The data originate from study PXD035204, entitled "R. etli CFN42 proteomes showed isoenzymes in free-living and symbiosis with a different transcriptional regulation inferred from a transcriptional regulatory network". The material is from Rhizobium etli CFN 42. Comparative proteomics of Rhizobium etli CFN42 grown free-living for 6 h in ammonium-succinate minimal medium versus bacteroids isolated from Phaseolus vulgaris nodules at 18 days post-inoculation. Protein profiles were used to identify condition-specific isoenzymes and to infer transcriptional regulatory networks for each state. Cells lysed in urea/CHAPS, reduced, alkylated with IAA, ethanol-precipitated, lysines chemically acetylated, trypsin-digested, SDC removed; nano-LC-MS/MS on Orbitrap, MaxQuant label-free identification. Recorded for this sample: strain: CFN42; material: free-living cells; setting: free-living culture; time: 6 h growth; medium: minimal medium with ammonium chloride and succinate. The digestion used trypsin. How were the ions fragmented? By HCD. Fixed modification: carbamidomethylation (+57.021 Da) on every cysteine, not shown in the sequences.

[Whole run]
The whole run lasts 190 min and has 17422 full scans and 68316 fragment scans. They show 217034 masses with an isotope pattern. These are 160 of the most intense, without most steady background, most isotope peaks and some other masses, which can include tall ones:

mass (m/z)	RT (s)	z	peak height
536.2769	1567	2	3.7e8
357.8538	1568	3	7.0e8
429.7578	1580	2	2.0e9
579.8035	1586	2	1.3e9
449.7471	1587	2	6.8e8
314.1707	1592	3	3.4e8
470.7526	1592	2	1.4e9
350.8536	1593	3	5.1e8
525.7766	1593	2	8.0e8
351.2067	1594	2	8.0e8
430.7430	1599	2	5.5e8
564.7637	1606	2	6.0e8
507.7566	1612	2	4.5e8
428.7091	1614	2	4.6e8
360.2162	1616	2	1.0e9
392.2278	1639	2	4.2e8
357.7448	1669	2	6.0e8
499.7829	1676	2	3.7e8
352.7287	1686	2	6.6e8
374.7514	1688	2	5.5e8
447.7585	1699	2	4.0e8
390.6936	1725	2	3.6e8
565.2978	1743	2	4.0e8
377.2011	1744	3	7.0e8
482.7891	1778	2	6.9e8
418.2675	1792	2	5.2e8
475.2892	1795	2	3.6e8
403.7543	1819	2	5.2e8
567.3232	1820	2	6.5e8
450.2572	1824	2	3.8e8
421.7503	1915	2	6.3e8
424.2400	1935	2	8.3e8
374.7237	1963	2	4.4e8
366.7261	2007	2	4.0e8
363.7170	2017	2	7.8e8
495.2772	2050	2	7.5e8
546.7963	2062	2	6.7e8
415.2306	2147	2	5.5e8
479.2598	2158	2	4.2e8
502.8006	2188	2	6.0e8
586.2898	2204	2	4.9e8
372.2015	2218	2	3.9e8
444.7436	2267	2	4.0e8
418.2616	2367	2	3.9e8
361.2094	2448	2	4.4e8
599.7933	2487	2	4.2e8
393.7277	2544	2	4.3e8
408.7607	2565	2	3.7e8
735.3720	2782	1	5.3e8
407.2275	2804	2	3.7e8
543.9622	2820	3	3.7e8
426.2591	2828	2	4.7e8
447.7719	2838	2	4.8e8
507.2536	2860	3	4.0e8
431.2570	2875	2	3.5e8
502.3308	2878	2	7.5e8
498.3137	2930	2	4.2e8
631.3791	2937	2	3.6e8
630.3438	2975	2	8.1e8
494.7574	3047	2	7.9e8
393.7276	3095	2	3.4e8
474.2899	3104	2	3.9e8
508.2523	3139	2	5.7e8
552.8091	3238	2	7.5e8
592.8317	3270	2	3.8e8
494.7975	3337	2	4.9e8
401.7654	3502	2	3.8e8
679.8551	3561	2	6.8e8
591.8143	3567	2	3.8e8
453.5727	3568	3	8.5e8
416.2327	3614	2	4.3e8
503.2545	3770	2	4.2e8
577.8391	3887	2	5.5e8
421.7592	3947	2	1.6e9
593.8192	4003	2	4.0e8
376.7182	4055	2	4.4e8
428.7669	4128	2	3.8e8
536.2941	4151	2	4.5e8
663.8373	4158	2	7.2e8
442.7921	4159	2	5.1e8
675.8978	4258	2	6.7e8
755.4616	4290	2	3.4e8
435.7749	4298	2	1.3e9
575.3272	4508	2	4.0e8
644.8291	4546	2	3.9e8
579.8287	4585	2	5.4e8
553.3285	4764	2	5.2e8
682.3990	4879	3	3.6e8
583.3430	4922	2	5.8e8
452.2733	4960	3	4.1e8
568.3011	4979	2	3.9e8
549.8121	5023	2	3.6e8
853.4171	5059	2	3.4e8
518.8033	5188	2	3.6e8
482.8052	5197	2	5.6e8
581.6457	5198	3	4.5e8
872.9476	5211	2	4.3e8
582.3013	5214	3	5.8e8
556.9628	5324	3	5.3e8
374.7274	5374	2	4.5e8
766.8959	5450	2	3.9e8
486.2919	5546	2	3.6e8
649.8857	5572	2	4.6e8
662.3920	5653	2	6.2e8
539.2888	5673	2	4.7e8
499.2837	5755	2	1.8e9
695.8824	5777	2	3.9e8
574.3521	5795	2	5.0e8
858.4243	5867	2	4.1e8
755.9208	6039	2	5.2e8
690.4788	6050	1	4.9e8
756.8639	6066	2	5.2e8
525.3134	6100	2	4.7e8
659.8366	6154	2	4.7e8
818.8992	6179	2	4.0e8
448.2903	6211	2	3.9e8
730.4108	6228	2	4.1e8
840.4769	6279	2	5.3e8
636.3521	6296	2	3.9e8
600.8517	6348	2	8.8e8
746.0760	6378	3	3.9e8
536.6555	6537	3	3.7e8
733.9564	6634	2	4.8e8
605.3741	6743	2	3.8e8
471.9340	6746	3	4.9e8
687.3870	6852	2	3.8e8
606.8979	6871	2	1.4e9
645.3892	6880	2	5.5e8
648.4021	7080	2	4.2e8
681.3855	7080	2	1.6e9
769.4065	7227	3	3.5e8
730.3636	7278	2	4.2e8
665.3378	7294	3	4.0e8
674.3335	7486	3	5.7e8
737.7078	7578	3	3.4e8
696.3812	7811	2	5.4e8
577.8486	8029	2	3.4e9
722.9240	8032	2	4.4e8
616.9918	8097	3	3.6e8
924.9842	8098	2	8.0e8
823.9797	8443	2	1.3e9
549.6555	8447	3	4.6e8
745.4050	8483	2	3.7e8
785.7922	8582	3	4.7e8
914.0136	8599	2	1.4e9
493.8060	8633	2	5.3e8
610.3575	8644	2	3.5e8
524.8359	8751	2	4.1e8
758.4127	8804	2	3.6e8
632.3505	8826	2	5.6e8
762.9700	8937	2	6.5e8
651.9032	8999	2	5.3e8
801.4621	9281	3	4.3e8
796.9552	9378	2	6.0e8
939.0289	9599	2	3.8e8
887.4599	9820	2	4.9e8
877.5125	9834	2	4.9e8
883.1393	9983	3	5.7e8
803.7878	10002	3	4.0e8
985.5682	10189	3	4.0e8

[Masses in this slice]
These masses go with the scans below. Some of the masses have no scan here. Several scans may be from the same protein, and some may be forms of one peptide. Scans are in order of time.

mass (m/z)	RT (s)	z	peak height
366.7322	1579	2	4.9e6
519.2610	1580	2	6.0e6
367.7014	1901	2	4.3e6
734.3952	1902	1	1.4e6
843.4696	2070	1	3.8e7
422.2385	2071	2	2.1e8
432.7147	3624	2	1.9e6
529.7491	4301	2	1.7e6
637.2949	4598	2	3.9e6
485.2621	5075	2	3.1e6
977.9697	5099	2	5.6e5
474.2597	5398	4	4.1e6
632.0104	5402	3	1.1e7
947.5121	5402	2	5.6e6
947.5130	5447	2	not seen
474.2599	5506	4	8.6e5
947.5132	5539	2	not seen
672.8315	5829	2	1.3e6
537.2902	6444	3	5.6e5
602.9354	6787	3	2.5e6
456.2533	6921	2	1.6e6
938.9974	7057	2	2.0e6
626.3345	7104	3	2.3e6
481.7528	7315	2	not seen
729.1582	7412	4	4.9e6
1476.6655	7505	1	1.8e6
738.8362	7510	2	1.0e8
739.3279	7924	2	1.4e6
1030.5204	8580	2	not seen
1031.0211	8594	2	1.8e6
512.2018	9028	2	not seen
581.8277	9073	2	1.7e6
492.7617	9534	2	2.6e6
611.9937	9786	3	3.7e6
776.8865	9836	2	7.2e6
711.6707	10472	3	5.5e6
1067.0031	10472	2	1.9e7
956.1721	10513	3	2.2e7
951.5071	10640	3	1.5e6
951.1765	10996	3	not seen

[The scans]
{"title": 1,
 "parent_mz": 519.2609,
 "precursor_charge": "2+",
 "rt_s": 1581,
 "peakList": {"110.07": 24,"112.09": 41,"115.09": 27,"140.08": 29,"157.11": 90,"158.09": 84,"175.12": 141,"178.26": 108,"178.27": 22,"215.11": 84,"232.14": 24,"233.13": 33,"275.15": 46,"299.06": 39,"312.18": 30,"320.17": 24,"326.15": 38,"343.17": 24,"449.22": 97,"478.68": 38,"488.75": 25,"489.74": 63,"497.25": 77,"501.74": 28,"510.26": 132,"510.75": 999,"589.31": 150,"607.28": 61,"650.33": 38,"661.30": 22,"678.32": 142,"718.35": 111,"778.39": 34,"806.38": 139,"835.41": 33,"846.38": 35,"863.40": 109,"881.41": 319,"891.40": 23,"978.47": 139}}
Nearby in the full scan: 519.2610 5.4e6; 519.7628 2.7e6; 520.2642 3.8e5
Peak labels: {"y1 +R": 175.12, "y2 +G": 232.14, "y6": 589.31, "y7 +E": 718.35, "y8 +Y": 881.41, "b2 +RY": 320.17, "b3 +E": 449.22, "b5 +GT": 607.28, "b6 +A": 678.32, "b7 +Q": 806.38, "b8 +G": 863.40, "y1-H2O": 157.11, "y1-NH3": 158.09, "y2-NH3": 215.11, "y3-NH3": 343.17, "b6-NH3": 661.30, "b8-NH3": 846.38, "a6": 650.33, "a7": 778.39, "a8": 835.41, "parent-H2O 2+": 510.26, "parent-NH3 2+": 510.75, "imm. R-NH3": 112.09}
Rank 1: RYEGTAQGR (high, 99%)
Source protein: 8-oxo-dGTP diphosphatase (mutT, Q2K3S1)

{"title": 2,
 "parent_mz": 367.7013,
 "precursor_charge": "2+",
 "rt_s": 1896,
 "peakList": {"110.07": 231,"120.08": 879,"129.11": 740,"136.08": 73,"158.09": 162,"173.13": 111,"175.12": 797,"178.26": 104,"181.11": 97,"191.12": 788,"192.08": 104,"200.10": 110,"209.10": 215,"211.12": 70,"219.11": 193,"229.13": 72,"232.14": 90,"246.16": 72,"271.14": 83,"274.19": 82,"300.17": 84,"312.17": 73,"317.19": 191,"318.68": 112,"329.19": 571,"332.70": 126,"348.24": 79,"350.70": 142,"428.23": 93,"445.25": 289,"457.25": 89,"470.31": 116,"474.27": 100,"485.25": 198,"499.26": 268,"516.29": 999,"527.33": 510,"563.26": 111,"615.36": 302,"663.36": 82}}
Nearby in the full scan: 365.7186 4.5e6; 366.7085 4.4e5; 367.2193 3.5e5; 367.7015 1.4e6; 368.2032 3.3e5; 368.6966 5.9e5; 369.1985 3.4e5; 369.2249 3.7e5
Peak labels: {"y1 +R": 175.12, "y2 +A": 246.16, "y3 +A": 317.19, "y4 +Q": 445.25, "y5 +A": 516.29, "y6 +F": 663.36, "b2 +AF": 219.11, "y1-NH3": 158.09, "y2-NH3": 229.13, "y3-NH3": 300.17, "y4-NH3": 428.23, "y5-NH3": 499.26, "a2": 191.12, "int AQ": 200.10, "int AQA": 271.14, "imm. F": 120.08}
Rank 1: AFAQAAR (high, 99%)
Source protein: Phosphotyrosine protein phosphatase I domain-containing protein (RHE_CH02532, Q2K779)

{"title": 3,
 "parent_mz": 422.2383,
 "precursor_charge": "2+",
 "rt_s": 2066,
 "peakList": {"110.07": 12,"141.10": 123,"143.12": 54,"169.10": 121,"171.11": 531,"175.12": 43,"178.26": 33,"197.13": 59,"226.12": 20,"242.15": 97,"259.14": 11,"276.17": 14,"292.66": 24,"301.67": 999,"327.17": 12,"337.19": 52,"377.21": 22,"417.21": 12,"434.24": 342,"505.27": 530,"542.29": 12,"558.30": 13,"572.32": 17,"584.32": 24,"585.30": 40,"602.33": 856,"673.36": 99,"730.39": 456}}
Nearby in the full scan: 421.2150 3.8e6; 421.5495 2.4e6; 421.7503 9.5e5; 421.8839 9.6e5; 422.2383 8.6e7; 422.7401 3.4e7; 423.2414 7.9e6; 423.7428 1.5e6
Peak labels: {"y1 +R": 175.12, "y2 +T": 276.17, "y3 +T": 377.21, "y4 +G": 434.24, "y5 +A": 505.27, "y6 +P": 602.33, "y6 2+": 301.67, "y7 +A": 673.36, "y7 2+": 337.19, "y8 +G": 730.39, "b2 +LG": 171.11, "b3 +A": 242.15, "y2-NH3": 259.14, "y4-NH3": 417.21, "y6-H2O": 584.32, "y6-NH3": 585.30, "y6-H2O 2+": 292.66, "a2": 143.12, "int AP-CO": 141.10, "int AP": 169.10, "int GAP": 226.12, "int PAGT": 327.17}
Rank 1: LGAPAGTTR (high, 99%)
Source protein: Serine hydroxymethyltransferase (glyA, Q2KA25)

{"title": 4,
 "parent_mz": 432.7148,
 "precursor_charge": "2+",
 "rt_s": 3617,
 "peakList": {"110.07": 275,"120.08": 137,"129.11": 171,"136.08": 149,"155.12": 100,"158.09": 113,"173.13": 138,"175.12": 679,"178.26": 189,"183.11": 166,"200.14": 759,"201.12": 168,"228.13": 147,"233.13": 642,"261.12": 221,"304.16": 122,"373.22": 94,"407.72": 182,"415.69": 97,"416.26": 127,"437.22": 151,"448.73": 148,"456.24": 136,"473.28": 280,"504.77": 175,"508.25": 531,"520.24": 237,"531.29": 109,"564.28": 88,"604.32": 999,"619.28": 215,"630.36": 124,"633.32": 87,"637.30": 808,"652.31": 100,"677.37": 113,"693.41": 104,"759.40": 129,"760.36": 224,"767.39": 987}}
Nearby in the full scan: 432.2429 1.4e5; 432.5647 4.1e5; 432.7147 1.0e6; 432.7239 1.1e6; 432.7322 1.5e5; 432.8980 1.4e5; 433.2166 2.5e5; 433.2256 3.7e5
Peak labels: {"y1 +R": 175.12, "y3 +FD": 437.22, "y4 +A": 508.25, "y5 +E": 637.30, "b2 +NL": 228.13, "y1-NH3": 158.09, "y5-H2O": 619.28, "a2": 200.14, "imm. F": 120.08}
Rank 1: NLEAFDR (high, 98%)
Source protein: Regulatory protein VirG (RHE_PF00530, Q2JYB7)

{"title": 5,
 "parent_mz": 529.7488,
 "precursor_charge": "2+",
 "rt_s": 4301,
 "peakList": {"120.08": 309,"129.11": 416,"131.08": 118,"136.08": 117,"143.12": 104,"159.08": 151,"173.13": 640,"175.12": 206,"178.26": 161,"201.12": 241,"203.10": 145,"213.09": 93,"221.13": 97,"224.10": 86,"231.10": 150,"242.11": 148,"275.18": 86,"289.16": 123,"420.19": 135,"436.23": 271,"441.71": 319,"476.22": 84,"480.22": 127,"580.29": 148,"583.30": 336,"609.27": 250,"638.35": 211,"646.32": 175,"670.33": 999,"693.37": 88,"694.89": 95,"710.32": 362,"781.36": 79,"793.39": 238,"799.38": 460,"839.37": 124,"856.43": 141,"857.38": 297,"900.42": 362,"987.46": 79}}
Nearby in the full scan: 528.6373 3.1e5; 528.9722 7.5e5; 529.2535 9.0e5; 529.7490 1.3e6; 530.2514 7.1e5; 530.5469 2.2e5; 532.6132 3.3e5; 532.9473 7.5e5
Peak labels: {"y1 +R": 175.12, "y2 +N": 289.16, "y3 +F": 436.23, "y4 +F": 583.30, "y5 +S": 670.33, "y6 +E": 799.38, "y7 +T": 900.42, "y8 +S": 987.46, "b2 +AS": 159.08, "y6-H2O": 781.36, "y7-H2O 2+": 441.71, "b3-H2O": 242.11, "a2": 131.08, "int TE-CO": 203.10, "int TE-H2O": 213.09, "int TE": 231.10, "imm. F": 120.08}
Rank 1: ASTESFFNR (high, 99%)
Source protein: Serine hydroxymethyltransferase (glyA, Q2KA25)

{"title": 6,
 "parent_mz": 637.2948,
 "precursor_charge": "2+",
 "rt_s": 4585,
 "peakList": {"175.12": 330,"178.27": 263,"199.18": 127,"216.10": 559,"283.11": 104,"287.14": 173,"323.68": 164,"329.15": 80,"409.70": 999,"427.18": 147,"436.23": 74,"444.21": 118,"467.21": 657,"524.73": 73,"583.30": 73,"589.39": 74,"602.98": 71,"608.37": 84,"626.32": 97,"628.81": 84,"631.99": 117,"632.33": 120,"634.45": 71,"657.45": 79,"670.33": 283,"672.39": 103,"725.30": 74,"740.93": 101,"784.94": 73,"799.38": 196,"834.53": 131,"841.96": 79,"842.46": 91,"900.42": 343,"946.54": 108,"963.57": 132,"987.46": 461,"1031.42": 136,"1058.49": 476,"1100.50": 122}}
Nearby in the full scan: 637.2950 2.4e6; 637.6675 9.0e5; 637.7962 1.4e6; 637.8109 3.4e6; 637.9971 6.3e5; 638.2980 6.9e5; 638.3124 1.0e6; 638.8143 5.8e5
Relative to scan 5, the neutral mass is about 215.09 Da heavier. Shared peaks include scan 5's y1, y3, y4, y5, y6, y7 and y8.
Peak labels: {"y1 +R": 175.12, "y3 +FN": 436.23, "y4 +F": 583.30, "y5 +S": 670.33, "y6 +E": 799.38, "y7 +T": 900.42, "y8 +S": 987.46, "y9 +A": 1058.49, "b2 +TN": 216.10, "b3 +A": 287.14}
Rank 1: TNASTESFFNR (high, 99%)
Source protein: Serine hydroxymethyltransferase (glyA, Q2KA25)

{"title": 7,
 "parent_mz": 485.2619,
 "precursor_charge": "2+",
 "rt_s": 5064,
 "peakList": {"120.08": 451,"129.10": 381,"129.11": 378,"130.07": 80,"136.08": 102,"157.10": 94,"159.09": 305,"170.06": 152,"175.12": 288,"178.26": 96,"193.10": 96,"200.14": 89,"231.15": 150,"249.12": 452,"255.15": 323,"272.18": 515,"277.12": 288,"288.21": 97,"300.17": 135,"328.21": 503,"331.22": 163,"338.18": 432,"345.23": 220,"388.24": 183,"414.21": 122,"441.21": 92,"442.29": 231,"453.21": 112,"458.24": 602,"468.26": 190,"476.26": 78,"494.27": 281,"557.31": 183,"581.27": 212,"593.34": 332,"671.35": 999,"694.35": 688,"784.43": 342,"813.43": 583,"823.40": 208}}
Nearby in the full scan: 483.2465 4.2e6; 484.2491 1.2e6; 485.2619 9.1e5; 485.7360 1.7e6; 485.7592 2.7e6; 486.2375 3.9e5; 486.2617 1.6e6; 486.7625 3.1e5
Peak labels: {"y1 +R": 175.12, "y4 +FTA": 494.27, "y5 +V": 593.34, "y7 +GY": 813.43, "b2 +GV": 157.10, "b5-H2O": 458.24, "a2": 129.10, "imm. F": 120.08, "imm. Y": 136.08}
Rank 1: GVGYVFTAR (high, 99%)
Source protein: Regulatory protein VirG (RHE_PF00530, Q2JYB7)
Another precursor seems to contribute: FELQDYR, charge 2, m/z 485.74; its peaks: b2 277.12, y2 338.18, y3 453.21, y4 581.27, y5 694.35, y6 823.40

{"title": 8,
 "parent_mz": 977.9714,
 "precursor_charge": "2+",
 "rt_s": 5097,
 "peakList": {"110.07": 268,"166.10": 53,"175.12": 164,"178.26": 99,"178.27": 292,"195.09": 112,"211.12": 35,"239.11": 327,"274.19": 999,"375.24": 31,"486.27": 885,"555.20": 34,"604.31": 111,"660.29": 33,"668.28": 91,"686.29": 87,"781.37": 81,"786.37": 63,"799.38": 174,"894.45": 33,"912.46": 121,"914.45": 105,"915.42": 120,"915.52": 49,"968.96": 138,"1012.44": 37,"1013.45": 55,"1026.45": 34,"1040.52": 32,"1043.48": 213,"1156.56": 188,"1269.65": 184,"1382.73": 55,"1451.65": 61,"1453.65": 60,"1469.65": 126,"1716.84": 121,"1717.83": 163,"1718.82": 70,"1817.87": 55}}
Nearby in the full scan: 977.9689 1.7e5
Peak labels: {"y1 +R": 175.12, "y2 +V": 274.19, "y4 +PD": 486.27, "y7 +NAD": 786.37, "y8 +E": 915.42, "y9 +Q": 1043.48, "y10 +I": 1156.56, "y11 +L": 1269.65, "y12 +L": 1382.73, "y15 +SCS": 1716.84, "y16 +T": 1817.87, "b2 +HT": 239.11, "b6": 686.29, "b7 +L": 799.38, "b8 +I": 912.46, "b9 +Q": 1040.52, "y9-NH3": 1026.45, "b5-H2O": 555.20, "b6-H2O": 668.28, "b7-H2O": 781.37, "b8-H2O": 894.45, "b13-H2O": 1451.65, "a2": 211.12, "parent-H2O 2+": 968.96, "imm. H": 110.07, "y15 isotope": 1717.83}
Rank 1: HTSCSLLIQENADPDVR (high, 99%)
Source protein: Hypothetical conserved protein (RHE_CH02938, Q2K631)

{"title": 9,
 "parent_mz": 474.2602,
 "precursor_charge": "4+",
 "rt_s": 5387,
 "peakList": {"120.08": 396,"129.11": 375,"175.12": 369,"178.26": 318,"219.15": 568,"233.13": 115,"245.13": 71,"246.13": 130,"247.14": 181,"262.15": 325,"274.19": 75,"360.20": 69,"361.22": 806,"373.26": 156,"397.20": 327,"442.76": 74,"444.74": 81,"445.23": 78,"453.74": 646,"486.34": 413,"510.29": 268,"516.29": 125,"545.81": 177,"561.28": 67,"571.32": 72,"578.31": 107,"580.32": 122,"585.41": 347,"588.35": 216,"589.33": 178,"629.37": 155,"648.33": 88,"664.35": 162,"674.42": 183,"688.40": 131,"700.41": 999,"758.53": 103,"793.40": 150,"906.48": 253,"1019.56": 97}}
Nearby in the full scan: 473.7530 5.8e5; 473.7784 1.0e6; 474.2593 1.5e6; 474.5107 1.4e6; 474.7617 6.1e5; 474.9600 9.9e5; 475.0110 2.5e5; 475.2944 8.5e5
Peak labels: {"y1 +R": 175.12, "y2 +S": 262.15, "y3 +V": 361.22, "y5 +NI": 588.35, "b5": 664.35, "b6 +E": 793.40, "b6 2+": 397.20, "b7 +L": 906.48, "b7 2+": 453.74, "b8 +I": 1019.56, "b8 2+": 510.29, "b9 2+ +A": 545.81, "y2-NH3": 245.13, "y5-NH3": 571.32, "b7-H2O 2+": 444.74, "b7-NH3 2+": 445.23, "b10-H2O 2+": 580.32}
Rank 1: QRHEIELIASENIVSR (high, 99%)
Source protein: Serine hydroxymethyltransferase (glyA, Q2KA25)

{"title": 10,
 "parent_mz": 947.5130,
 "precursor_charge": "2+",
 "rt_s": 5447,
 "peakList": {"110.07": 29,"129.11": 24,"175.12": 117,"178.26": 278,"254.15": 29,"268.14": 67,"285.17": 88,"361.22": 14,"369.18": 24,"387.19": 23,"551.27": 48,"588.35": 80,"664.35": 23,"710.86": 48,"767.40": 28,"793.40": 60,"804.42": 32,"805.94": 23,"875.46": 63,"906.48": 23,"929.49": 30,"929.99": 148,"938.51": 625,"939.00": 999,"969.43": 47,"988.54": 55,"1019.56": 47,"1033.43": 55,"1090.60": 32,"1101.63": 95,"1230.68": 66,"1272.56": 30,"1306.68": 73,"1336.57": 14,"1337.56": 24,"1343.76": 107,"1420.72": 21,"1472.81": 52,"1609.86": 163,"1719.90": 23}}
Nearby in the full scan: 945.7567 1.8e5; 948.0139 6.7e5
The same neutral mass as scan 9, at another charge. Recurring here: that scan's b5, b6, b7, b8, y1, y3 and y5.
Peak labels: {"y1 +R": 175.12, "y3 +VS": 361.22, "y5 +NI": 588.35, "y7 +SE": 804.42, "y8 +A": 875.46, "y9 +I": 988.54, "y10 +L": 1101.63, "y11 +E": 1230.68, "y12 +I": 1343.76, "y13 +E": 1472.81, "y14 +H": 1609.86, "b2 +QR": 285.17, "b4 +HE": 551.27, "b5 +I": 664.35, "b6 +E": 793.40, "b7 +L": 906.48, "b8 +I": 1019.56, "b9 +A": 1090.60, "b11 +SE": 1306.68, "b12 +N": 1420.72, "b12 2+": 710.86, "b13 2+ +I": 767.40, "b15 +VS": 1719.90, "b2-NH3": 268.14, "parent-H2O 2+": 938.51, "parent-NH3 2+": 939.00, "imm. H": 110.07}
Rank 1: QRHEIELIASENIVSR (high, 99%)
Source protein: Serine hydroxymethyltransferase (glyA, Q2KA25)

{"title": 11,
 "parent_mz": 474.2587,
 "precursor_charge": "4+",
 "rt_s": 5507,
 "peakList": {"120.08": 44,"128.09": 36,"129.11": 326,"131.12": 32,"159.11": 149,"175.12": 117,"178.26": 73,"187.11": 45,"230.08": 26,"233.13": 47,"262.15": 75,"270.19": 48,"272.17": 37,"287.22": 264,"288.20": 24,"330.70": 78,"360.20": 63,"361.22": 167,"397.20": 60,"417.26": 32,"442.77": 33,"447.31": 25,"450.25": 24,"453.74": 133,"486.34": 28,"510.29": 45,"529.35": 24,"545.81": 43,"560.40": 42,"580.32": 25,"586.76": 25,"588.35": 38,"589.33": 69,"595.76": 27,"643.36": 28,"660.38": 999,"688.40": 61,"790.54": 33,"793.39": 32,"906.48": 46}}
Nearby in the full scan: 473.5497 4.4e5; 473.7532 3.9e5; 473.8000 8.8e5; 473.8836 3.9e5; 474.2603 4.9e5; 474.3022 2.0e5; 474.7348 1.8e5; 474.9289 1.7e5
Same neutral mass as scan 10, in a different charge state. Recurring here: that scan's b6, b7, y1, y3 and y5.
Peak labels: {"y1 +R": 175.12, "y2 +S": 262.15, "y3 +V": 361.22, "y5 +NI": 588.35, "b6": 793.39, "b6 2+": 397.20, "b7 +L": 906.48, "b7 2+": 453.74, "b8 2+ +I": 510.29, "b9 2+ +A": 545.81, "b10-H2O 2+": 580.32}
Rank 1: QRHEIELIASENIVSR (high, 99%)
Source protein: Serine hydroxymethyltransferase (glyA, Q2KA25)

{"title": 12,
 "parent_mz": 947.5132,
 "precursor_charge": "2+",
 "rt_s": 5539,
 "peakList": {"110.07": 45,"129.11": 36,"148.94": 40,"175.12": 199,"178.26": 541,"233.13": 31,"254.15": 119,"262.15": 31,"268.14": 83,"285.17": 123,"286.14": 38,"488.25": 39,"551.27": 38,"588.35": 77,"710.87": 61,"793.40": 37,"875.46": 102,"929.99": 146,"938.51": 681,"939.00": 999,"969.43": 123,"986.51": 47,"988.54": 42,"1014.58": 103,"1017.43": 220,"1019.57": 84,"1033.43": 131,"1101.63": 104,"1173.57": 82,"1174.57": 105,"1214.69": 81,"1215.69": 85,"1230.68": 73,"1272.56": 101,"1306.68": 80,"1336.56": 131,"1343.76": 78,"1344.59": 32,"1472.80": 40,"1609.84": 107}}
The same neutral mass as scan 9, at another charge, but 3 min later. The peaks in common include that scan's b6, b8, y1, y2 and y5.
Peak labels: {"y1 +R": 175.12, "y2 +S": 262.15, "y5 +NIV": 588.35, "y8 +ASE": 875.46, "y9 +I": 988.54, "y10 +L": 1101.63, "y11 +E": 1230.68, "y12 +I": 1343.76, "y13 +E": 1472.80, "y14 +H": 1609.84, "b2 +QR": 285.17, "b4 +HE": 551.27, "b6 +IE": 793.40, "b8 +LI": 1019.57, "b11 +ASE": 1306.68, "b12 2+ +N": 710.87, "b2-NH3": 268.14, "parent-H2O 2+": 938.51, "parent-NH3 2+": 939.00, "imm. H": 110.07}
Rank 1: QRHEIELIASENIVSR (high, 99%)
Source protein: Serine hydroxymethyltransferase (glyA, Q2KA25)

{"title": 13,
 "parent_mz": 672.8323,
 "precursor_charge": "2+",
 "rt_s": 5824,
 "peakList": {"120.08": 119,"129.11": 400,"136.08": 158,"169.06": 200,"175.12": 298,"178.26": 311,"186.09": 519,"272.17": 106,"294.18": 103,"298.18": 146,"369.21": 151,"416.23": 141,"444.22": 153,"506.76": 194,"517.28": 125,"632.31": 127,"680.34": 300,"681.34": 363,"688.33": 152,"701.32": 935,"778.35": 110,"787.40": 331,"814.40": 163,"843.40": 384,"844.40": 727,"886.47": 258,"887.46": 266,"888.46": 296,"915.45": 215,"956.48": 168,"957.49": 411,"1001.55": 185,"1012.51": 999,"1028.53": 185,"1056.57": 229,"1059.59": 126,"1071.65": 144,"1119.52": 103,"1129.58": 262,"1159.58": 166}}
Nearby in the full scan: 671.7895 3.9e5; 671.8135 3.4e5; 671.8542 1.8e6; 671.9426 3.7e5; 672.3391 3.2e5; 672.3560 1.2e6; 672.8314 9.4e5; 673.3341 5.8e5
Peak labels: {"y1 +R": 175.12, "y6": 701.32, "y7 +L": 814.40, "y8 +T": 915.45, "y9 +P": 1012.51, "y9 2+": 506.76, "y10 +F": 1159.58, "b2 +GQ": 186.09, "b2-NH3": 169.06, "imm. F": 120.08}
Rank 1: GQFPTLPEANDR (high, 99%)
Source protein: Probable transcriptional regulator protein, GntR family (RHE_CH02059, Q2K8J3)

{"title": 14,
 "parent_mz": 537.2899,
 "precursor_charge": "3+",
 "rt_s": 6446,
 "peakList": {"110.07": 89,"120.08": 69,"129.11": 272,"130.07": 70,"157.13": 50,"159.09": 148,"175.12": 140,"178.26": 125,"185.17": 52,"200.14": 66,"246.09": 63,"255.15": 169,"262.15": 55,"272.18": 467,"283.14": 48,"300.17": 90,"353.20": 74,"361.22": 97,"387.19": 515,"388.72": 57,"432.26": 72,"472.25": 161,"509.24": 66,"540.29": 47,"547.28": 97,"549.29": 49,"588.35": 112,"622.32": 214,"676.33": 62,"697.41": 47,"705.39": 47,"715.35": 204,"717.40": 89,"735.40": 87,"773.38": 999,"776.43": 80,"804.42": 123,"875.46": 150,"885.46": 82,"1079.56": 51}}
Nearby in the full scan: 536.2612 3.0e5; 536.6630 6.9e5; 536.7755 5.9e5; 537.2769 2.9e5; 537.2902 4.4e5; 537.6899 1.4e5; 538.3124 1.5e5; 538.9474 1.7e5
Relative to scan 11, the neutral mass is about 284.16 Da lighter. Shared peaks include that scan's y1, y2, y3 and y5. Moved by the same mass: scan 11's b6 to 509.24 (b4 here), b7 to 622.32 (b5 here).
Peak labels: {"y1 +R": 175.12, "y2 +S": 262.15, "y3 +V": 361.22, "y5 +NI": 588.35, "y7 +SE": 804.42, "y8 +A": 875.46, "b4": 509.24, "b5 +L": 622.32, "b6 +I": 735.40, "imm. H": 110.07}
Rank 1: HEIELIASENIVSR (high, 99%)
Source protein: Serine hydroxymethyltransferase (glyA, Q2KA25)

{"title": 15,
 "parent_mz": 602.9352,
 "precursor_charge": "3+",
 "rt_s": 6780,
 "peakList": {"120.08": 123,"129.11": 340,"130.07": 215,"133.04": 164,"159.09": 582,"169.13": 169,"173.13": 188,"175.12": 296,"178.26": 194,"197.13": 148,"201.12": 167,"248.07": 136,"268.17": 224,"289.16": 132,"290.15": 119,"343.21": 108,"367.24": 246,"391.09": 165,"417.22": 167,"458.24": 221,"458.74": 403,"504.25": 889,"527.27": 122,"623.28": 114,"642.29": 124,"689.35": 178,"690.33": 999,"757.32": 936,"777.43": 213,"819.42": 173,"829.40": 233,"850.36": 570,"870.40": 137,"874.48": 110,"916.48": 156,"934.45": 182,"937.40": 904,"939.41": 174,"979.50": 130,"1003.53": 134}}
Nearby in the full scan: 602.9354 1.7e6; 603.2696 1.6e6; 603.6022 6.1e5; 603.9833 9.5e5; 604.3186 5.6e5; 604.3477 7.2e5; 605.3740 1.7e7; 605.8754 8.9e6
Peak labels: no assignments
Rank 1: unassigned

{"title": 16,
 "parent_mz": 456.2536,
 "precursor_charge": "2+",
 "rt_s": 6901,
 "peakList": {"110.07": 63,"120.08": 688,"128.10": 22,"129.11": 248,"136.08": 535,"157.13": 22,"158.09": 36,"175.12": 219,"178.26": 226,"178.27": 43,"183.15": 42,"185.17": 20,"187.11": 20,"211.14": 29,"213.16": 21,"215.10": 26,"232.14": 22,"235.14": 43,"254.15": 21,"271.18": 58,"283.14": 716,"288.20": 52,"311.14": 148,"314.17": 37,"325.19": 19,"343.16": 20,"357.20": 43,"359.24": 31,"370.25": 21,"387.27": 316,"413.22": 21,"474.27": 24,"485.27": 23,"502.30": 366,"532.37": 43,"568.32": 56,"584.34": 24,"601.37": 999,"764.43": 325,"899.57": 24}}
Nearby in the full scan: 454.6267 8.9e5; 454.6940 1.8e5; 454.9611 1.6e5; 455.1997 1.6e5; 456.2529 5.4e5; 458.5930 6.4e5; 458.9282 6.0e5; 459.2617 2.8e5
Peak labels: {"y1 +R": 175.12, "y2 +L": 288.20, "y3 +V": 387.27, "y4 +D": 502.30, "y5 +V": 601.37, "y6 +Y": 764.43, "b2 +FY": 311.14, "y1-NH3": 158.09, "y2-NH3": 271.18, "y3-NH3": 370.25, "y4-NH3": 485.27, "y5-NH3": 584.34, "a2": 283.14, "int VL-CO": 185.17, "int VD-CO": 187.11, "int VL": 213.16, "int VD": 215.10, "int VDV": 314.17, "imm. F": 120.08, "imm. Y": 136.08}
Rank 1: FYVDVLR (high, 99%)
Source protein: Probable transcriptional regulator protein, GntR family (RHE_CH02059, Q2K8J3)

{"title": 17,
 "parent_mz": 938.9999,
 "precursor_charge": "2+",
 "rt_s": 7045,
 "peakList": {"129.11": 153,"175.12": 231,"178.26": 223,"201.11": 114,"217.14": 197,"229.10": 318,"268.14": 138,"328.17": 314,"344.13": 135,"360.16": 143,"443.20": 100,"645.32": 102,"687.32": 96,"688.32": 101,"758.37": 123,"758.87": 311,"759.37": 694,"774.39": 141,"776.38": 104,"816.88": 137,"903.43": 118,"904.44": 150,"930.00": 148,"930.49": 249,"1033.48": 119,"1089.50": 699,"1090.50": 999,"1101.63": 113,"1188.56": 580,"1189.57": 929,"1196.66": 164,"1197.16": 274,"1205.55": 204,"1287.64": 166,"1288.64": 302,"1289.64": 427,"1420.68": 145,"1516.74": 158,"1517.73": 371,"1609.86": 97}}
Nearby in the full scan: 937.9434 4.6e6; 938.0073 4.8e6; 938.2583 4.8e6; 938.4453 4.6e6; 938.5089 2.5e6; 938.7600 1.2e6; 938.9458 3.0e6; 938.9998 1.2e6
Against scan 10, the neutral mass is about 17.03 Da lighter. Recurring here: scan 10's y1, y10 and y14. Moved by the same mass: that scan's b2 to 268.14, b6 to 776.38, b11 to 1289.64.
Peak labels: {"y1 +R": 175.12, "y10": 1101.63, "y14": 1609.86, "b2 +[Gln->pyro-Glu]-QR": 268.14, "b6": 776.38, "b11": 1289.64, "b11 2+": 645.32, "b6-H2O": 758.37, "parent-H2O 2+": 930.00, "parent-NH3 2+": 930.49}
Rank 1: [Gln->pyro-Glu]-QRHEIELIASENIVSR (fairly high, 90%)
Source protein: Serine hydroxymethyltransferase (glyA, Q2KA25)
Another precursor seems to contribute: MLDPMVVGEEHYEVAR, charge 2, m/z 937.94; its peaks: b3 360.16, b6 687.32, y6 774.39, y7 903.43, y9 1089.50, y10 1188.56, y11 1287.64

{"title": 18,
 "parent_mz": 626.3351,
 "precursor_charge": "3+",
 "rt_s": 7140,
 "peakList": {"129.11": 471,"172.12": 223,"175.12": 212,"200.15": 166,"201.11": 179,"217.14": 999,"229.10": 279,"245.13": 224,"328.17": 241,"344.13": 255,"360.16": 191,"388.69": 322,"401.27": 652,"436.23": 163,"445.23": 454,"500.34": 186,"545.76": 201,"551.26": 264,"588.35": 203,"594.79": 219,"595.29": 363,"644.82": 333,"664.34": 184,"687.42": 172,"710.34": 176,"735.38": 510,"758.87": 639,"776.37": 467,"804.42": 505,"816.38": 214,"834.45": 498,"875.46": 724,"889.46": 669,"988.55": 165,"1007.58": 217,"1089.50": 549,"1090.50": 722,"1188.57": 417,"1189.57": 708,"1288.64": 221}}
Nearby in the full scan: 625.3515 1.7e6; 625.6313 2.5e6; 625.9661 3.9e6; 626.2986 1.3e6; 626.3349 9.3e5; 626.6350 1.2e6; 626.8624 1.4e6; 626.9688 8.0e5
Compared with scan 11, the neutral mass is about 17.02 Da lighter. Recurring here: scan 11's y1 and y5. Moved by the same mass, divided by the ion's charge: scan 11's b6 to 776.37, b6 2+ to 388.69, b7 to 889.46, b7 2+ to 445.23.
Peak labels: {"y1 +R": 175.12, "y5": 588.35, "y7 +SE": 804.42, "y8 +A": 875.46, "y9 +I": 988.55, "b6": 776.37, "b6 2+": 388.69, "b7 +L": 889.46, "b7 2+": 445.23}
Rank 1: [Gln->pyro-Glu]-QRHEIELIASENIVSR (fairly high, 90%)
Source protein: Serine hydroxymethyltransferase (glyA, Q2KA25)

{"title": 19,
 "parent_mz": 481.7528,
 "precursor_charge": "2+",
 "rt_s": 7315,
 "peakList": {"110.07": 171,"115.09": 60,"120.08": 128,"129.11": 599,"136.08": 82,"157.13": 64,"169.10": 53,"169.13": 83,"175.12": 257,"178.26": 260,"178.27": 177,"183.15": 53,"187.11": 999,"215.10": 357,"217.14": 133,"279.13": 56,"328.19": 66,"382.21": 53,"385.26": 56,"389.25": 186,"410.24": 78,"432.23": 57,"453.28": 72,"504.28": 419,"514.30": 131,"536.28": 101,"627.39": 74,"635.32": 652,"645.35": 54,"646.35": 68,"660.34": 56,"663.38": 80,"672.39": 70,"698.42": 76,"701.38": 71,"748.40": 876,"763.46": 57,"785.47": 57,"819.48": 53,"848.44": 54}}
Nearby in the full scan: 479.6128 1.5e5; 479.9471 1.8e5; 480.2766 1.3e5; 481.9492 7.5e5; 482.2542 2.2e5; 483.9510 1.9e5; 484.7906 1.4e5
Peak labels: {"y1 +R": 175.12, "y3 +LT": 389.25, "y4 +D": 504.28, "y5 +M": 635.32, "y6 +L": 748.40, "b2 +DV": 215.10, "b3 +L": 328.19, "a2": 187.11}
Rank 1: DVLMDLTR (high, 99%)
Source protein: Regulatory protein VirG (RHE_PF00530, Q2JYB7)

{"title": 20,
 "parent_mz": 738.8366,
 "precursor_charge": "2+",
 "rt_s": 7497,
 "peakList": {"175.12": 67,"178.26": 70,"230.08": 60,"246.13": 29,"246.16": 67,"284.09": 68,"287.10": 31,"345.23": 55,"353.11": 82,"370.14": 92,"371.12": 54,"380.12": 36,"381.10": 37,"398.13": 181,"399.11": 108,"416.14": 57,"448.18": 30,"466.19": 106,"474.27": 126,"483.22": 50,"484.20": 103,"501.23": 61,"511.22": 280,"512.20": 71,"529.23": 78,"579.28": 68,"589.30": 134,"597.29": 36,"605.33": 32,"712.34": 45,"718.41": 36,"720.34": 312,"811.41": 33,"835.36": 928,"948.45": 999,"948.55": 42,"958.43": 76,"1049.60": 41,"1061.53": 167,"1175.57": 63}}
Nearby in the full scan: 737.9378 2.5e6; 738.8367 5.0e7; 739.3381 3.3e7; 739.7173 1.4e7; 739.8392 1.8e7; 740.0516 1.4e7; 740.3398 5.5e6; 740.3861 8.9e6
Peak labels: {"y1 +R": 175.12, "y2 +A": 246.16, "y3 +V": 345.23, "y4 +E": 474.27, "y5 +D": 589.30, "y6 +M": 720.34, "y7 +D": 835.36, "y8 +L": 948.45, "y9 +L": 1061.53, "y10 +N": 1175.57, "b4": 416.14, "b5 +L": 529.23, "b3-H2O": 284.09, "b4-H2O": 398.13, "b4-NH3": 399.11, "b5-H2O": 511.22, "b5-NH3": 512.20, "a5": 501.23, "int DN": 230.08, "int GDN": 287.10}
Rank 1: EGDNLLDMDEVAR (high, 99%)
Source protein: Serine hydroxymethyltransferase (glyA, Q2KA25)

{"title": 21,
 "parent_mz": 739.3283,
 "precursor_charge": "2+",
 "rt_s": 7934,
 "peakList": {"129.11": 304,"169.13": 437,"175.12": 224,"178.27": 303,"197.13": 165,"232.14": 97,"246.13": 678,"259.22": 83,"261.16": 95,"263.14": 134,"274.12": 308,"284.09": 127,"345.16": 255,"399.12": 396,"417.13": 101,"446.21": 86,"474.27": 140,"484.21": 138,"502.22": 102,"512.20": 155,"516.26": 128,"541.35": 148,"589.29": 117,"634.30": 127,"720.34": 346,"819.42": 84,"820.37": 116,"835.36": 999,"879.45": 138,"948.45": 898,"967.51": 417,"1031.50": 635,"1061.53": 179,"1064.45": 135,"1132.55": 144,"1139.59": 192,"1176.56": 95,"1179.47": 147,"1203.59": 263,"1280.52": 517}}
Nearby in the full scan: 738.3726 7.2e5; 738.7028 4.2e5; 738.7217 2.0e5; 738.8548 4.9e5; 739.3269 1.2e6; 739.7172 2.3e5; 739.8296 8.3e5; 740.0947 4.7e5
Against scan 20, this peptide measures about 0.98 Da heavier. Shared peaks include scan 20's y1, y4, y5, y6, y7, y8 and y9. Shifted by that mass: scan 20's b4 to 417.13, y10 to 1176.56.
Peak labels: {"y1 +R": 175.12, "y4 +EVA": 474.27, "y5 +D": 589.29, "y6 +M": 720.34, "y7 +D": 835.36, "y8 +L": 948.45, "y9 +L": 1061.53, "y10 +N[Deamidated]": 1176.56, "b4": 417.13, "b3-H2O": 284.09, "b4-H2O": 399.12, "b5-H2O": 512.20}
Rank 1: EGDN[Deamidated]LLDMDEVAR (high, 99%)
Source protein: Serine hydroxymethyltransferase (glyA, Q2KA25)

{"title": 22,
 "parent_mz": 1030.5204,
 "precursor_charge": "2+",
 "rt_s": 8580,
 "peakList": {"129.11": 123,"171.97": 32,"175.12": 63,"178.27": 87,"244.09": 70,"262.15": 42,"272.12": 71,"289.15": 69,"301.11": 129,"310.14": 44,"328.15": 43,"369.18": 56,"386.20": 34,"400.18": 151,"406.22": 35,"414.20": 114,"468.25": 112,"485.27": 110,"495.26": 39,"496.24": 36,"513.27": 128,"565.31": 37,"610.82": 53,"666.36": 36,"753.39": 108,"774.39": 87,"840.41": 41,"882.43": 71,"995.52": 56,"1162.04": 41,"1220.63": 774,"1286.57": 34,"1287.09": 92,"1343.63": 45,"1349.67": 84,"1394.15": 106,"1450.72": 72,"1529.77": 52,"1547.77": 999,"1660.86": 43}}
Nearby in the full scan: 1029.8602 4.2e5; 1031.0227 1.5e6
Peak labels: {"y1 +R": 175.12, "y2 +S": 262.15, "y5 +FGV": 565.31, "y6 +T": 666.36, "y7 +S": 753.39, "y8 +E": 882.43, "y9 +L": 995.52, "y11 +PQ": 1220.63, "y11 2+": 610.82, "y12 +E": 1349.67, "y13 +T": 1450.72, "y14 +P": 1547.77, "y14 2+": 774.39, "y15 +L": 1660.86, "b3 +VGD": 272.12, "b4 +Q": 400.18, "b5 +L": 513.27, "b8 +PTE": 840.41, "y14-H2O": 1529.77, "b5-H2O": 495.26, "b5-NH3": 496.24, "a5": 485.27, "int DQ": 244.09, "int GDQ": 301.11, "int PTE-H2O": 310.14, "int PTE": 328.15, "int GDQL": 414.20, "int EPQL": 468.25}
Rank 1: VGDQLPTEPQLESTFGVSR (high, 99%)
Source protein: Probable transcriptional regulator protein, GntR family (RHE_CH02059, Q2K8J3)

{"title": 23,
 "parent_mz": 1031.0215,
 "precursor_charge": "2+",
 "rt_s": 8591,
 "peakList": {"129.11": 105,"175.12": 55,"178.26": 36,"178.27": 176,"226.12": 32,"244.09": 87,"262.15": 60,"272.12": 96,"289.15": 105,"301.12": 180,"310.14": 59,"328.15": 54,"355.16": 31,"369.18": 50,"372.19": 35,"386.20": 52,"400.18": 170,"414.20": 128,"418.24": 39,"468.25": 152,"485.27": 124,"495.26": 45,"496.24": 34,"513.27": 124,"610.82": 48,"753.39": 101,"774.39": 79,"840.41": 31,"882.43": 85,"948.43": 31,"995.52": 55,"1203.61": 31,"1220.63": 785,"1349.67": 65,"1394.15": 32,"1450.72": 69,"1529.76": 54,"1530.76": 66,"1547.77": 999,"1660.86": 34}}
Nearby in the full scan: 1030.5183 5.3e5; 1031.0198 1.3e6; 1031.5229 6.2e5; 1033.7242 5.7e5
Peak labels: {"y1 +R": 175.12, "y2 +S": 262.15, "y4 +GV": 418.24, "y7 +STF": 753.39, "y8 +E": 882.43, "y9 +L": 995.52, "y11 +PQ": 1220.63, "y11 2+": 610.82, "y12 +E": 1349.67, "y13 +T": 1450.72, "y14 +P": 1547.77, "y14 2+": 774.39, "y15 +L": 1660.86, "b3 +VGD": 272.12, "b4 +Q": 400.18, "b5 +L": 513.27, "b8 +PTE": 840.41, "y11-NH3": 1203.61, "y14-H2O": 1529.76, "b5-H2O": 495.26, "b5-NH3": 496.24, "a4": 372.19, "a5": 485.27, "int PQ": 226.12, "int DQ": 244.09, "int GDQ": 301.12, "int PTE-H2O": 310.14, "int PTE": 328.15, "int EPQ": 355.16, "int GDQL": 414.20, "int EPQL": 468.25, "y14-H2O isotope": 1530.76}
Rank 1: VGDQLPTEPQLESTFGVSR picked at isotope +1 (high, 99%)
Source protein: Probable transcriptional regulator protein, GntR family (RHE_CH02059, Q2K8J3)

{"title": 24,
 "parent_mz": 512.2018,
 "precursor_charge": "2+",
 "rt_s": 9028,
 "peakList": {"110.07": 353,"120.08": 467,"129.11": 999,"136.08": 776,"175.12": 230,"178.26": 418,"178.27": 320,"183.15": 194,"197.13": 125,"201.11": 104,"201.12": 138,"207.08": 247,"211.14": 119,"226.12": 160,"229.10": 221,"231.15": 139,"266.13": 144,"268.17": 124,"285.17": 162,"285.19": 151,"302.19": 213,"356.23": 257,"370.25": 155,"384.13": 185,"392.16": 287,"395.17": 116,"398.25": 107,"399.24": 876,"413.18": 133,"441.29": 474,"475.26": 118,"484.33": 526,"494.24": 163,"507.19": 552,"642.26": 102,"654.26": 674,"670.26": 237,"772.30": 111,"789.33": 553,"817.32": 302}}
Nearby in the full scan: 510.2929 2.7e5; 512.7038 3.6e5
Peak labels: {"y2 +MG": 207.08, "b5": 654.26, "b6 +Y": 817.32, "a6": 789.33, "int PMY": 392.16, "int PMYD": 507.19, "int PMYDY": 670.26, "imm. F": 120.08, "imm. Y": 136.08}
Rank 1: FPMYDYMG (very low, 25%)
Source protein: Serine hydroxymethyltransferase (glyA, Q2KA25), if the peptide is right

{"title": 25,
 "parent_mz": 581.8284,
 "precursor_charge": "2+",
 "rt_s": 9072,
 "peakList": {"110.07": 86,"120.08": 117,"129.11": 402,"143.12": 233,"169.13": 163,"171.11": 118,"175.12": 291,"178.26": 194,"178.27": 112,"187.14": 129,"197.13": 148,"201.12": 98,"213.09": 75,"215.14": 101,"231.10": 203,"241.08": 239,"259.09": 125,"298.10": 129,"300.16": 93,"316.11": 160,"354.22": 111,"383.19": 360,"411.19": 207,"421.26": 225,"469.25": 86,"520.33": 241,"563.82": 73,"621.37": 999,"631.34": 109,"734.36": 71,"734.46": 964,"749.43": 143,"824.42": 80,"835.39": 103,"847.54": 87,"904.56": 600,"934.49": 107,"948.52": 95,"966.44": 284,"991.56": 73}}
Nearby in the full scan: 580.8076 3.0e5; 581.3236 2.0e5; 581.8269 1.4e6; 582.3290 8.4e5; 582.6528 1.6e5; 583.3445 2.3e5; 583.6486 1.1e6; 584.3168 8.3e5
Peak labels: {"y1 +R": 175.12, "y3 +FV": 421.26, "y4 +V": 520.33, "y5 +T": 621.37, "y6 +L": 734.46, "y7 +L": 847.54, "y8 +G": 904.56, "b2 +EE": 259.09, "b3 +G": 316.11, "b2-H2O": 241.08, "b3-H2O": 298.10, "b4-H2O": 411.19, "a2": 231.10, "int GL-CO": 143.12, "int GL": 171.11, "int LT-CO": 187.14, "int LT-H2O": 197.13, "int TV": 201.12, "int LT": 215.14, "int EGL": 300.16, "imm. F": 120.08}
Rank 1: EEGLLTVFVR (high, 99%)
Source protein: Hypothetical conserved protein (RHE_CH02938, Q2K631)

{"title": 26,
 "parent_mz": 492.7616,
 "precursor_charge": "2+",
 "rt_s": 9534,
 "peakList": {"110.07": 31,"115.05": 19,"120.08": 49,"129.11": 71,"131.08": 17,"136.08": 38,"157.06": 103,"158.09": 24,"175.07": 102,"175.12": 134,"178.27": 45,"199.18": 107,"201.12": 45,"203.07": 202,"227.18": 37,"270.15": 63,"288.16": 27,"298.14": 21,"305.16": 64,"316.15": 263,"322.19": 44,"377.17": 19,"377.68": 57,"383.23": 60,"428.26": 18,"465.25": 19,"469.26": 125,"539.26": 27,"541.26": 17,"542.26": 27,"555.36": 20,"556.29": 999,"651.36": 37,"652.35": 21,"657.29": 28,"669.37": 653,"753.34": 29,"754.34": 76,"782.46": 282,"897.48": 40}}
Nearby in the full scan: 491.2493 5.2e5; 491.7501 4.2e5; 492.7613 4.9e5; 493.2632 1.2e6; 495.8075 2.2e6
Peak labels: {"y1 +R": 175.12, "y2 +F": 322.19, "y3 +F": 469.26, "y4 +S": 556.29, "y5 +L": 669.37, "y6 +L": 782.46, "y7 +D": 897.48, "b2 +SD": 203.07, "b3 +L": 316.15, "y1-NH3": 158.09, "y2-NH3": 305.16, "y4-NH3": 539.26, "y5-H2O": 651.36, "b3-H2O": 298.14, "a2": 175.07, "a3": 288.16, "int LL-CO": 199.18, "int LS": 201.12, "int LL": 227.18, "imm. F": 120.08}
Rank 1: SDLLSFFR (high, 99%)
Source protein: Hypothetical conserved protein (RHE_CH02938, Q2K631)

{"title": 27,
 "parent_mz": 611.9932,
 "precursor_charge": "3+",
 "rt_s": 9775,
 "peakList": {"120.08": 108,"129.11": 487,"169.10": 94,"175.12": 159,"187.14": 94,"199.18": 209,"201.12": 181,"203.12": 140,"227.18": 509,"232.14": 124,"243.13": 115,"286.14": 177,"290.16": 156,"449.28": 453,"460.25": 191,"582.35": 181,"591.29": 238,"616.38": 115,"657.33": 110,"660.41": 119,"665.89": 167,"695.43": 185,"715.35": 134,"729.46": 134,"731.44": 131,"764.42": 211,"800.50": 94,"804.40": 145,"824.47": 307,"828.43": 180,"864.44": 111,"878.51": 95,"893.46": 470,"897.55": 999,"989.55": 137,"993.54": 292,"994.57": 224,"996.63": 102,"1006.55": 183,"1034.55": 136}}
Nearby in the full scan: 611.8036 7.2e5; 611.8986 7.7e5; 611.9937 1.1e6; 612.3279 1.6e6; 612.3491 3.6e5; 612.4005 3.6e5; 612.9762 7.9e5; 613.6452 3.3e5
Peak labels: {"y1 +R": 175.12, "y6": 864.44, "y8 +GL": 1034.55, "y4-NH3 2+": 286.14, "a2": 187.14, "imm. F": 120.08}
Rank 1: LTLGTWQGLYLFEHR (low, 45%) or LLTGTWQGLYLFEHR (very low, 15%)
These differ by one swap of neighbours.
Source protein: Hypothetical conserved protein (RHE_CH02938, Q2K631), if the peptide is right
Another precursor seems to contribute: LLVPAIINLTR, charge 2, m/z 611.90; its peaks: b2 227.18, y5 616.38, y6 729.46, y7 800.50, y8 897.55, y9 996.63

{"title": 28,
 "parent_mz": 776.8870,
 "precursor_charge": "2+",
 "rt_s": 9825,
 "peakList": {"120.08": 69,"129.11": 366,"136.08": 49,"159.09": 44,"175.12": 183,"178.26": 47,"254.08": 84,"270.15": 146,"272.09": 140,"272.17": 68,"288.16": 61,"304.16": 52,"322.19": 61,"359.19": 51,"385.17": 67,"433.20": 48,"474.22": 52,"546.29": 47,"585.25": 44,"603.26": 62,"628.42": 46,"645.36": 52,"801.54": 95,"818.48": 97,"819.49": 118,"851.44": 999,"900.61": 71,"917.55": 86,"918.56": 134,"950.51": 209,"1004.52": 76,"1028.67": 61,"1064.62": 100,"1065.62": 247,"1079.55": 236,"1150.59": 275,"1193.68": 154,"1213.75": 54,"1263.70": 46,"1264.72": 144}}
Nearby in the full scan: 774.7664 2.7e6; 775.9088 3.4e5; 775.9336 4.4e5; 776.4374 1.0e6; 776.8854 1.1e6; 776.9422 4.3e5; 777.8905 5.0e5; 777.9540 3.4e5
Peak labels: {"y1 +R": 175.12, "y2 +F": 322.19, "y7": 851.44, "y8 +V": 950.51, "y9 +E": 1079.55, "y10 +A": 1150.59, "b5": 474.22, "b6 +E": 603.26, "b3-H2O": 272.09, "b4-H2O": 385.17, "b6-H2O": 585.25, "int SSL-H2O": 270.15, "int SSL": 288.16, "int SSLA": 359.19, "imm. F": 120.08}
Rank 1: DSSLAEVPGFVEFR (fairly high, 90%)
Source protein: Hypothetical conserved protein (RHE_CH03262, Q2K560)

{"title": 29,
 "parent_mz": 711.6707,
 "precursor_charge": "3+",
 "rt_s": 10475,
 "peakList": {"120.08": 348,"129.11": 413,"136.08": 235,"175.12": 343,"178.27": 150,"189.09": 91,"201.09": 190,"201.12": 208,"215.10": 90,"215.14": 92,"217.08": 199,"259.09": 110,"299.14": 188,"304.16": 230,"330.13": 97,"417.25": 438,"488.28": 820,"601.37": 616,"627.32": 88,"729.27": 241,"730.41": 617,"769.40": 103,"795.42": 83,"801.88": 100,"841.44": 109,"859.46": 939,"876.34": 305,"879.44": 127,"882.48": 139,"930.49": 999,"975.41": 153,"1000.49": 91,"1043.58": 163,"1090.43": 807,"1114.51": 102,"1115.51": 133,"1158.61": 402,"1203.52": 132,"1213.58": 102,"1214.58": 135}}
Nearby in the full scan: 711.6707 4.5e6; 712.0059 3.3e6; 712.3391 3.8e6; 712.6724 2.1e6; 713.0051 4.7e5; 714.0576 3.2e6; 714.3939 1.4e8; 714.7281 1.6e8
Peak labels: {"y1 +R": 175.12, "y2 +E": 304.16, "y3 +I": 417.25, "y4 +A": 488.28, "y5 +L": 601.37, "y6 +E": 730.41, "y7 +E": 859.46, "y8 +A": 930.49, "y9 +I": 1043.58, "y10 +D": 1158.61, "b6": 729.27, "b7 +F": 876.34, "b8 +V": 975.41, "b9 +D": 1090.43, "b10 +I": 1203.52, "y7-H2O": 841.44, "a2": 299.14, "int AE": 201.09, "int VD": 215.10, "int EE": 259.09, "int AEE": 330.13, "imm. F": 120.08, "imm. Y": 136.08}
Rank 1: YYGGCQFVDIAEELAIER (high, 99%)
Source protein: Serine hydroxymethyltransferase (glyA, Q2KA25)

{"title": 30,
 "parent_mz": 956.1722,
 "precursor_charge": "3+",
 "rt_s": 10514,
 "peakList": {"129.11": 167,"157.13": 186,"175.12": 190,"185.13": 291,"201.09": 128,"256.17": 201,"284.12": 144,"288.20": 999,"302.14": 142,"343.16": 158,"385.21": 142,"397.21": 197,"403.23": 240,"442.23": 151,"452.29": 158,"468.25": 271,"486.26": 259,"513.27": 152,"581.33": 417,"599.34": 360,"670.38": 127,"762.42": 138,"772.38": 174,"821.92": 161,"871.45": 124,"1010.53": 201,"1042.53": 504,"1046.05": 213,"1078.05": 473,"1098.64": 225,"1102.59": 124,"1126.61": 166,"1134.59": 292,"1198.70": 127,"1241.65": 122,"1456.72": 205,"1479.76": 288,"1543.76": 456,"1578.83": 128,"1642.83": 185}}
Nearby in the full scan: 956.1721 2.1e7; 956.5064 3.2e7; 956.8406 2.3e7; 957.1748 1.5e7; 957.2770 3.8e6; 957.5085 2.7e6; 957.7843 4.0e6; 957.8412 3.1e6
Peak labels: {"y1 +R": 175.12, "y2 +L": 288.20, "y3 +D": 403.23, "y6 +M[Oxidation]LV": 762.42, "y9 +NHL": 1126.61, "y13": 1456.72, "y14 +S": 1543.76, "y14 2+": 772.38, "y15 +V": 1642.83, "y15 2+": 821.92, "y16 2+ +V": 871.45, "y20 2+": 1042.53, "y21 2+ +A": 1078.05, "y22 2+ +I": 1134.59, "b2 +AL": 185.13, "b3 +A": 256.17, "b4 +E": 385.21, "b5 +T": 486.26, "b6 +L": 599.34, "y14-CH4SO": 1479.76, "y15-CH4SO": 1578.83, "y20-CH4SO 2+": 1010.53, "y21-CH4SO 2+": 1046.05, "y22-CH4SO 2+": 1102.59, "b5-H2O": 468.25, "b6-H2O": 581.33, "a2": 157.13, "int AE": 201.09, "int AET-H2O": 284.12, "int AET": 302.14, "int GGLD": 343.16}
Rank 1: ALAETLIAGGLDVVSGGTDNHLM[Oxidation]LVDLR (high, 99%)
Source protein: Serine hydroxymethyltransferase (glyA, Q2KA25)

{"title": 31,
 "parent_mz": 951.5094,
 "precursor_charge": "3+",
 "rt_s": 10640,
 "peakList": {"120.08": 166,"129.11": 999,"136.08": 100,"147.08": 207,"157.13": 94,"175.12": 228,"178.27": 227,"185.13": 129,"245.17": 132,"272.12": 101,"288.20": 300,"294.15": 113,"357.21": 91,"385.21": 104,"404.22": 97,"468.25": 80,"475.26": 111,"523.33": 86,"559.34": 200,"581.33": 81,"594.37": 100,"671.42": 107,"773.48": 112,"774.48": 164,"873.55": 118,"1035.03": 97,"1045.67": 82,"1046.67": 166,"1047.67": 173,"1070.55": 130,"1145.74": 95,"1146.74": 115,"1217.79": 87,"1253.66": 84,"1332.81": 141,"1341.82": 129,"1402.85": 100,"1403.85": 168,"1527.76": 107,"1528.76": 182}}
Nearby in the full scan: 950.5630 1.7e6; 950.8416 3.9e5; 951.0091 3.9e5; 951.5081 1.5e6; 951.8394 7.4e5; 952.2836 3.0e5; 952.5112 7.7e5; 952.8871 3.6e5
Peak labels: {"y1 +R": 175.12, "y2 +L": 288.20, "y14": 1527.76, "b2 +AL": 185.13, "b4 +AE": 385.21, "b5-H2O": 468.25, "b6-H2O": 581.33, "a2": 157.13, "a4": 357.21, "y14 isotope": 1528.76}
Rank 1: ALAETLIAGGLDVVSGGTDNHLMLVDLR picked at isotope +2 (low, 50%) or ALAETLIAGGLDVVSGGTDN[Deamidated]HLMLVDLR picked at isotope +1 (very low, 10%)
Deamidation and a 13C precursor both add about 1 Da.
Source protein: Serine hydroxymethyltransferase (glyA, Q2KA25), if the peptide is right

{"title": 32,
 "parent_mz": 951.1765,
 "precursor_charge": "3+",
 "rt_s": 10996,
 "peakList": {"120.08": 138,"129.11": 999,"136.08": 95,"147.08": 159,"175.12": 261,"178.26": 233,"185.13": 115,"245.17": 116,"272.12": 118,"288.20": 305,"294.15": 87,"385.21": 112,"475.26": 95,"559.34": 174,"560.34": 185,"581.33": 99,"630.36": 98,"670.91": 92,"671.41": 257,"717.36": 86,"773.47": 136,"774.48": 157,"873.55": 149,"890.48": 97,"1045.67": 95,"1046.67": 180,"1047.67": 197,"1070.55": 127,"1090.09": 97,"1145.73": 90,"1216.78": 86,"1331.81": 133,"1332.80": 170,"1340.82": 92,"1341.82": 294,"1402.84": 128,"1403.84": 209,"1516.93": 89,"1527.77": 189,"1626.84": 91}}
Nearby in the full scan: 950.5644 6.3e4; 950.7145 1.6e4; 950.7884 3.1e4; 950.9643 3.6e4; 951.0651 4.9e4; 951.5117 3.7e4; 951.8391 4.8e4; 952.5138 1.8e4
Peak labels: {"y1 +R": 175.12, "y2 +L": 288.20, "y14": 1527.77, "y15 +V": 1626.84, "b2 +AL": 185.13, "b4 +AE": 385.21, "b6-H2O": 581.33}
Rank 1: ALAETLIAGGLDVVSGGTDNHLMLVDLR picked at isotope +1 (low, 60%)
Source protein: Serine hydroxymethyltransferase (glyA, Q2KA25), if the peptide is right

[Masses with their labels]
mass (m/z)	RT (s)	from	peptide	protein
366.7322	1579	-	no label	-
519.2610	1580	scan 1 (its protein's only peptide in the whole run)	RYEGTAQGR	mutT (rests on one peptide)
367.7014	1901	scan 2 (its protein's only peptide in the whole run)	AFAQAAR	Phosphotyrosine protein phosphatase I domain-containing protein (Q2K779) (rests on one peptide)
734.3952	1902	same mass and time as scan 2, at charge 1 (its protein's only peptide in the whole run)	AFAQAAR	Phosphotyrosine protein phosphatase I domain-containing protein (Q2K779) (rests on one peptide)
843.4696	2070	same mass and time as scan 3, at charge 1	LGAPAGTTR	glyA
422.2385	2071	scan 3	LGAPAGTTR	glyA
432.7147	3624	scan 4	NLEAFDR	Regulatory protein VirG (Q2JYB7)
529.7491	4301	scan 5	ASTESFFNR	glyA
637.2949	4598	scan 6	TNASTESFFNR	glyA
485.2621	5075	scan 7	GVGYVFTAR	Regulatory protein VirG (Q2JYB7)
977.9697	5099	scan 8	HTSCSLLIQENADPDVR	Hypothetical conserved protein (Q2K631)
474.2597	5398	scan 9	QRHEIELIASENIVSR	glyA
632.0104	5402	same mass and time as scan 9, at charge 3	QRHEIELIASENIVSR	glyA
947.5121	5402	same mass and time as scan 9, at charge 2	QRHEIELIASENIVSR	glyA
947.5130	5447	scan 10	QRHEIELIASENIVSR	glyA
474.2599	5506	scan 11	QRHEIELIASENIVSR	glyA
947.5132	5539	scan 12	QRHEIELIASENIVSR	glyA
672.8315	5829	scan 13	GQFPTLPEANDR	Probable transcriptional regulator protein, GntR family (Q2K8J3)
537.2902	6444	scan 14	HEIELIASENIVSR	glyA
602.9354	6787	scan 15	no label	-
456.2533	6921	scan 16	FYVDVLR	Probable transcriptional regulator protein, GntR family (Q2K8J3)
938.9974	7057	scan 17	[Gln->pyro-Glu]-QRHEIELIASENIVSR	glyA
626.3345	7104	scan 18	[Gln->pyro-Glu]-QRHEIELIASENIVSR	glyA
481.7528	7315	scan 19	DVLMDLTR	Regulatory protein VirG (Q2JYB7)
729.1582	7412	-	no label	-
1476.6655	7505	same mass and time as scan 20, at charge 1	EGDNLLDMDEVAR	glyA
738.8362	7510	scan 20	EGDNLLDMDEVAR	glyA
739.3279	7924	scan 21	EGDN[Deamidated]LLDMDEVAR	glyA
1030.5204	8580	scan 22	VGDQLPTEPQLESTFGVSR	Probable transcriptional regulator protein, GntR family (Q2K8J3)
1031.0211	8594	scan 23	VGDQLPTEPQLESTFGVSR picked at isotope +1	Probable transcriptional regulator protein, GntR family (Q2K8J3)
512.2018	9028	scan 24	FPMYDYMG (only a guess)	glyA, if the peptide is right
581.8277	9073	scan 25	EEGLLTVFVR	Hypothetical conserved protein (Q2K631)
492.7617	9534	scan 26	SDLLSFFR	Hypothetical conserved protein (Q2K631)
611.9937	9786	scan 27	LTLGTWQGLYLFEHR (only a guess)	Hypothetical conserved protein (Q2K631), if the peptide is right
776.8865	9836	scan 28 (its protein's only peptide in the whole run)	DSSLAEVPGFVEFR	Hypothetical conserved protein (Q2K560) (rests on one peptide)
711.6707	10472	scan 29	YYGGCQFVDIAEELAIER	glyA
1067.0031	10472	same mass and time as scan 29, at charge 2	YYGGCQFVDIAEELAIER	glyA
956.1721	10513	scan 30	ALAETLIAGGLDVVSGGTDNHLM[Oxidation]LVDLR	glyA
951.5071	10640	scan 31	ALAETLIAGGLDVVSGGTDNHLMLVDLR picked at isotope +2 (uncertain)	glyA, if the peptide is right
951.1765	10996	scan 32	ALAETLIAGGLDVVSGGTDNHLMLVDLR picked at isotope +1 (uncertain)	glyA, if the peptide is right

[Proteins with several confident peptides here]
- Scans 3, 5, 6, 9, 10, 11, 12, 14, 17, 18, 20, 21, 29 and 30: 8 peptides of Serine hydroxymethyltransferase (glyA, Q2KA25). These scans cover residues 2-12, 32-47, 70-87, 155-167, 302-329 and 369-377 of its 432 residues. Scans 24, 31 and 32 may belong here too.
- Scans 4, 7 and 19: 3 peptides of Regulatory protein VirG (RHE_PF00530, Q2JYB7). These scans cover residues 187-194, 197-203 and 231-239 of its 241 residues.
- Scans 8, 25 and 26: 3 peptides of Hypothetical conserved protein (RHE_CH02938, Q2K631). These scans cover residues 48-82 of its 156 residues. Scan 27 may belong here too.
- Scans 13, 16, 22 and 23: 3 peptides of Probable transcriptional regulator protein, GntR family (RHE_CH02059, Q2K8J3). These scans cover residues 30-48, 162-168 and 178-189 of its 236 residues.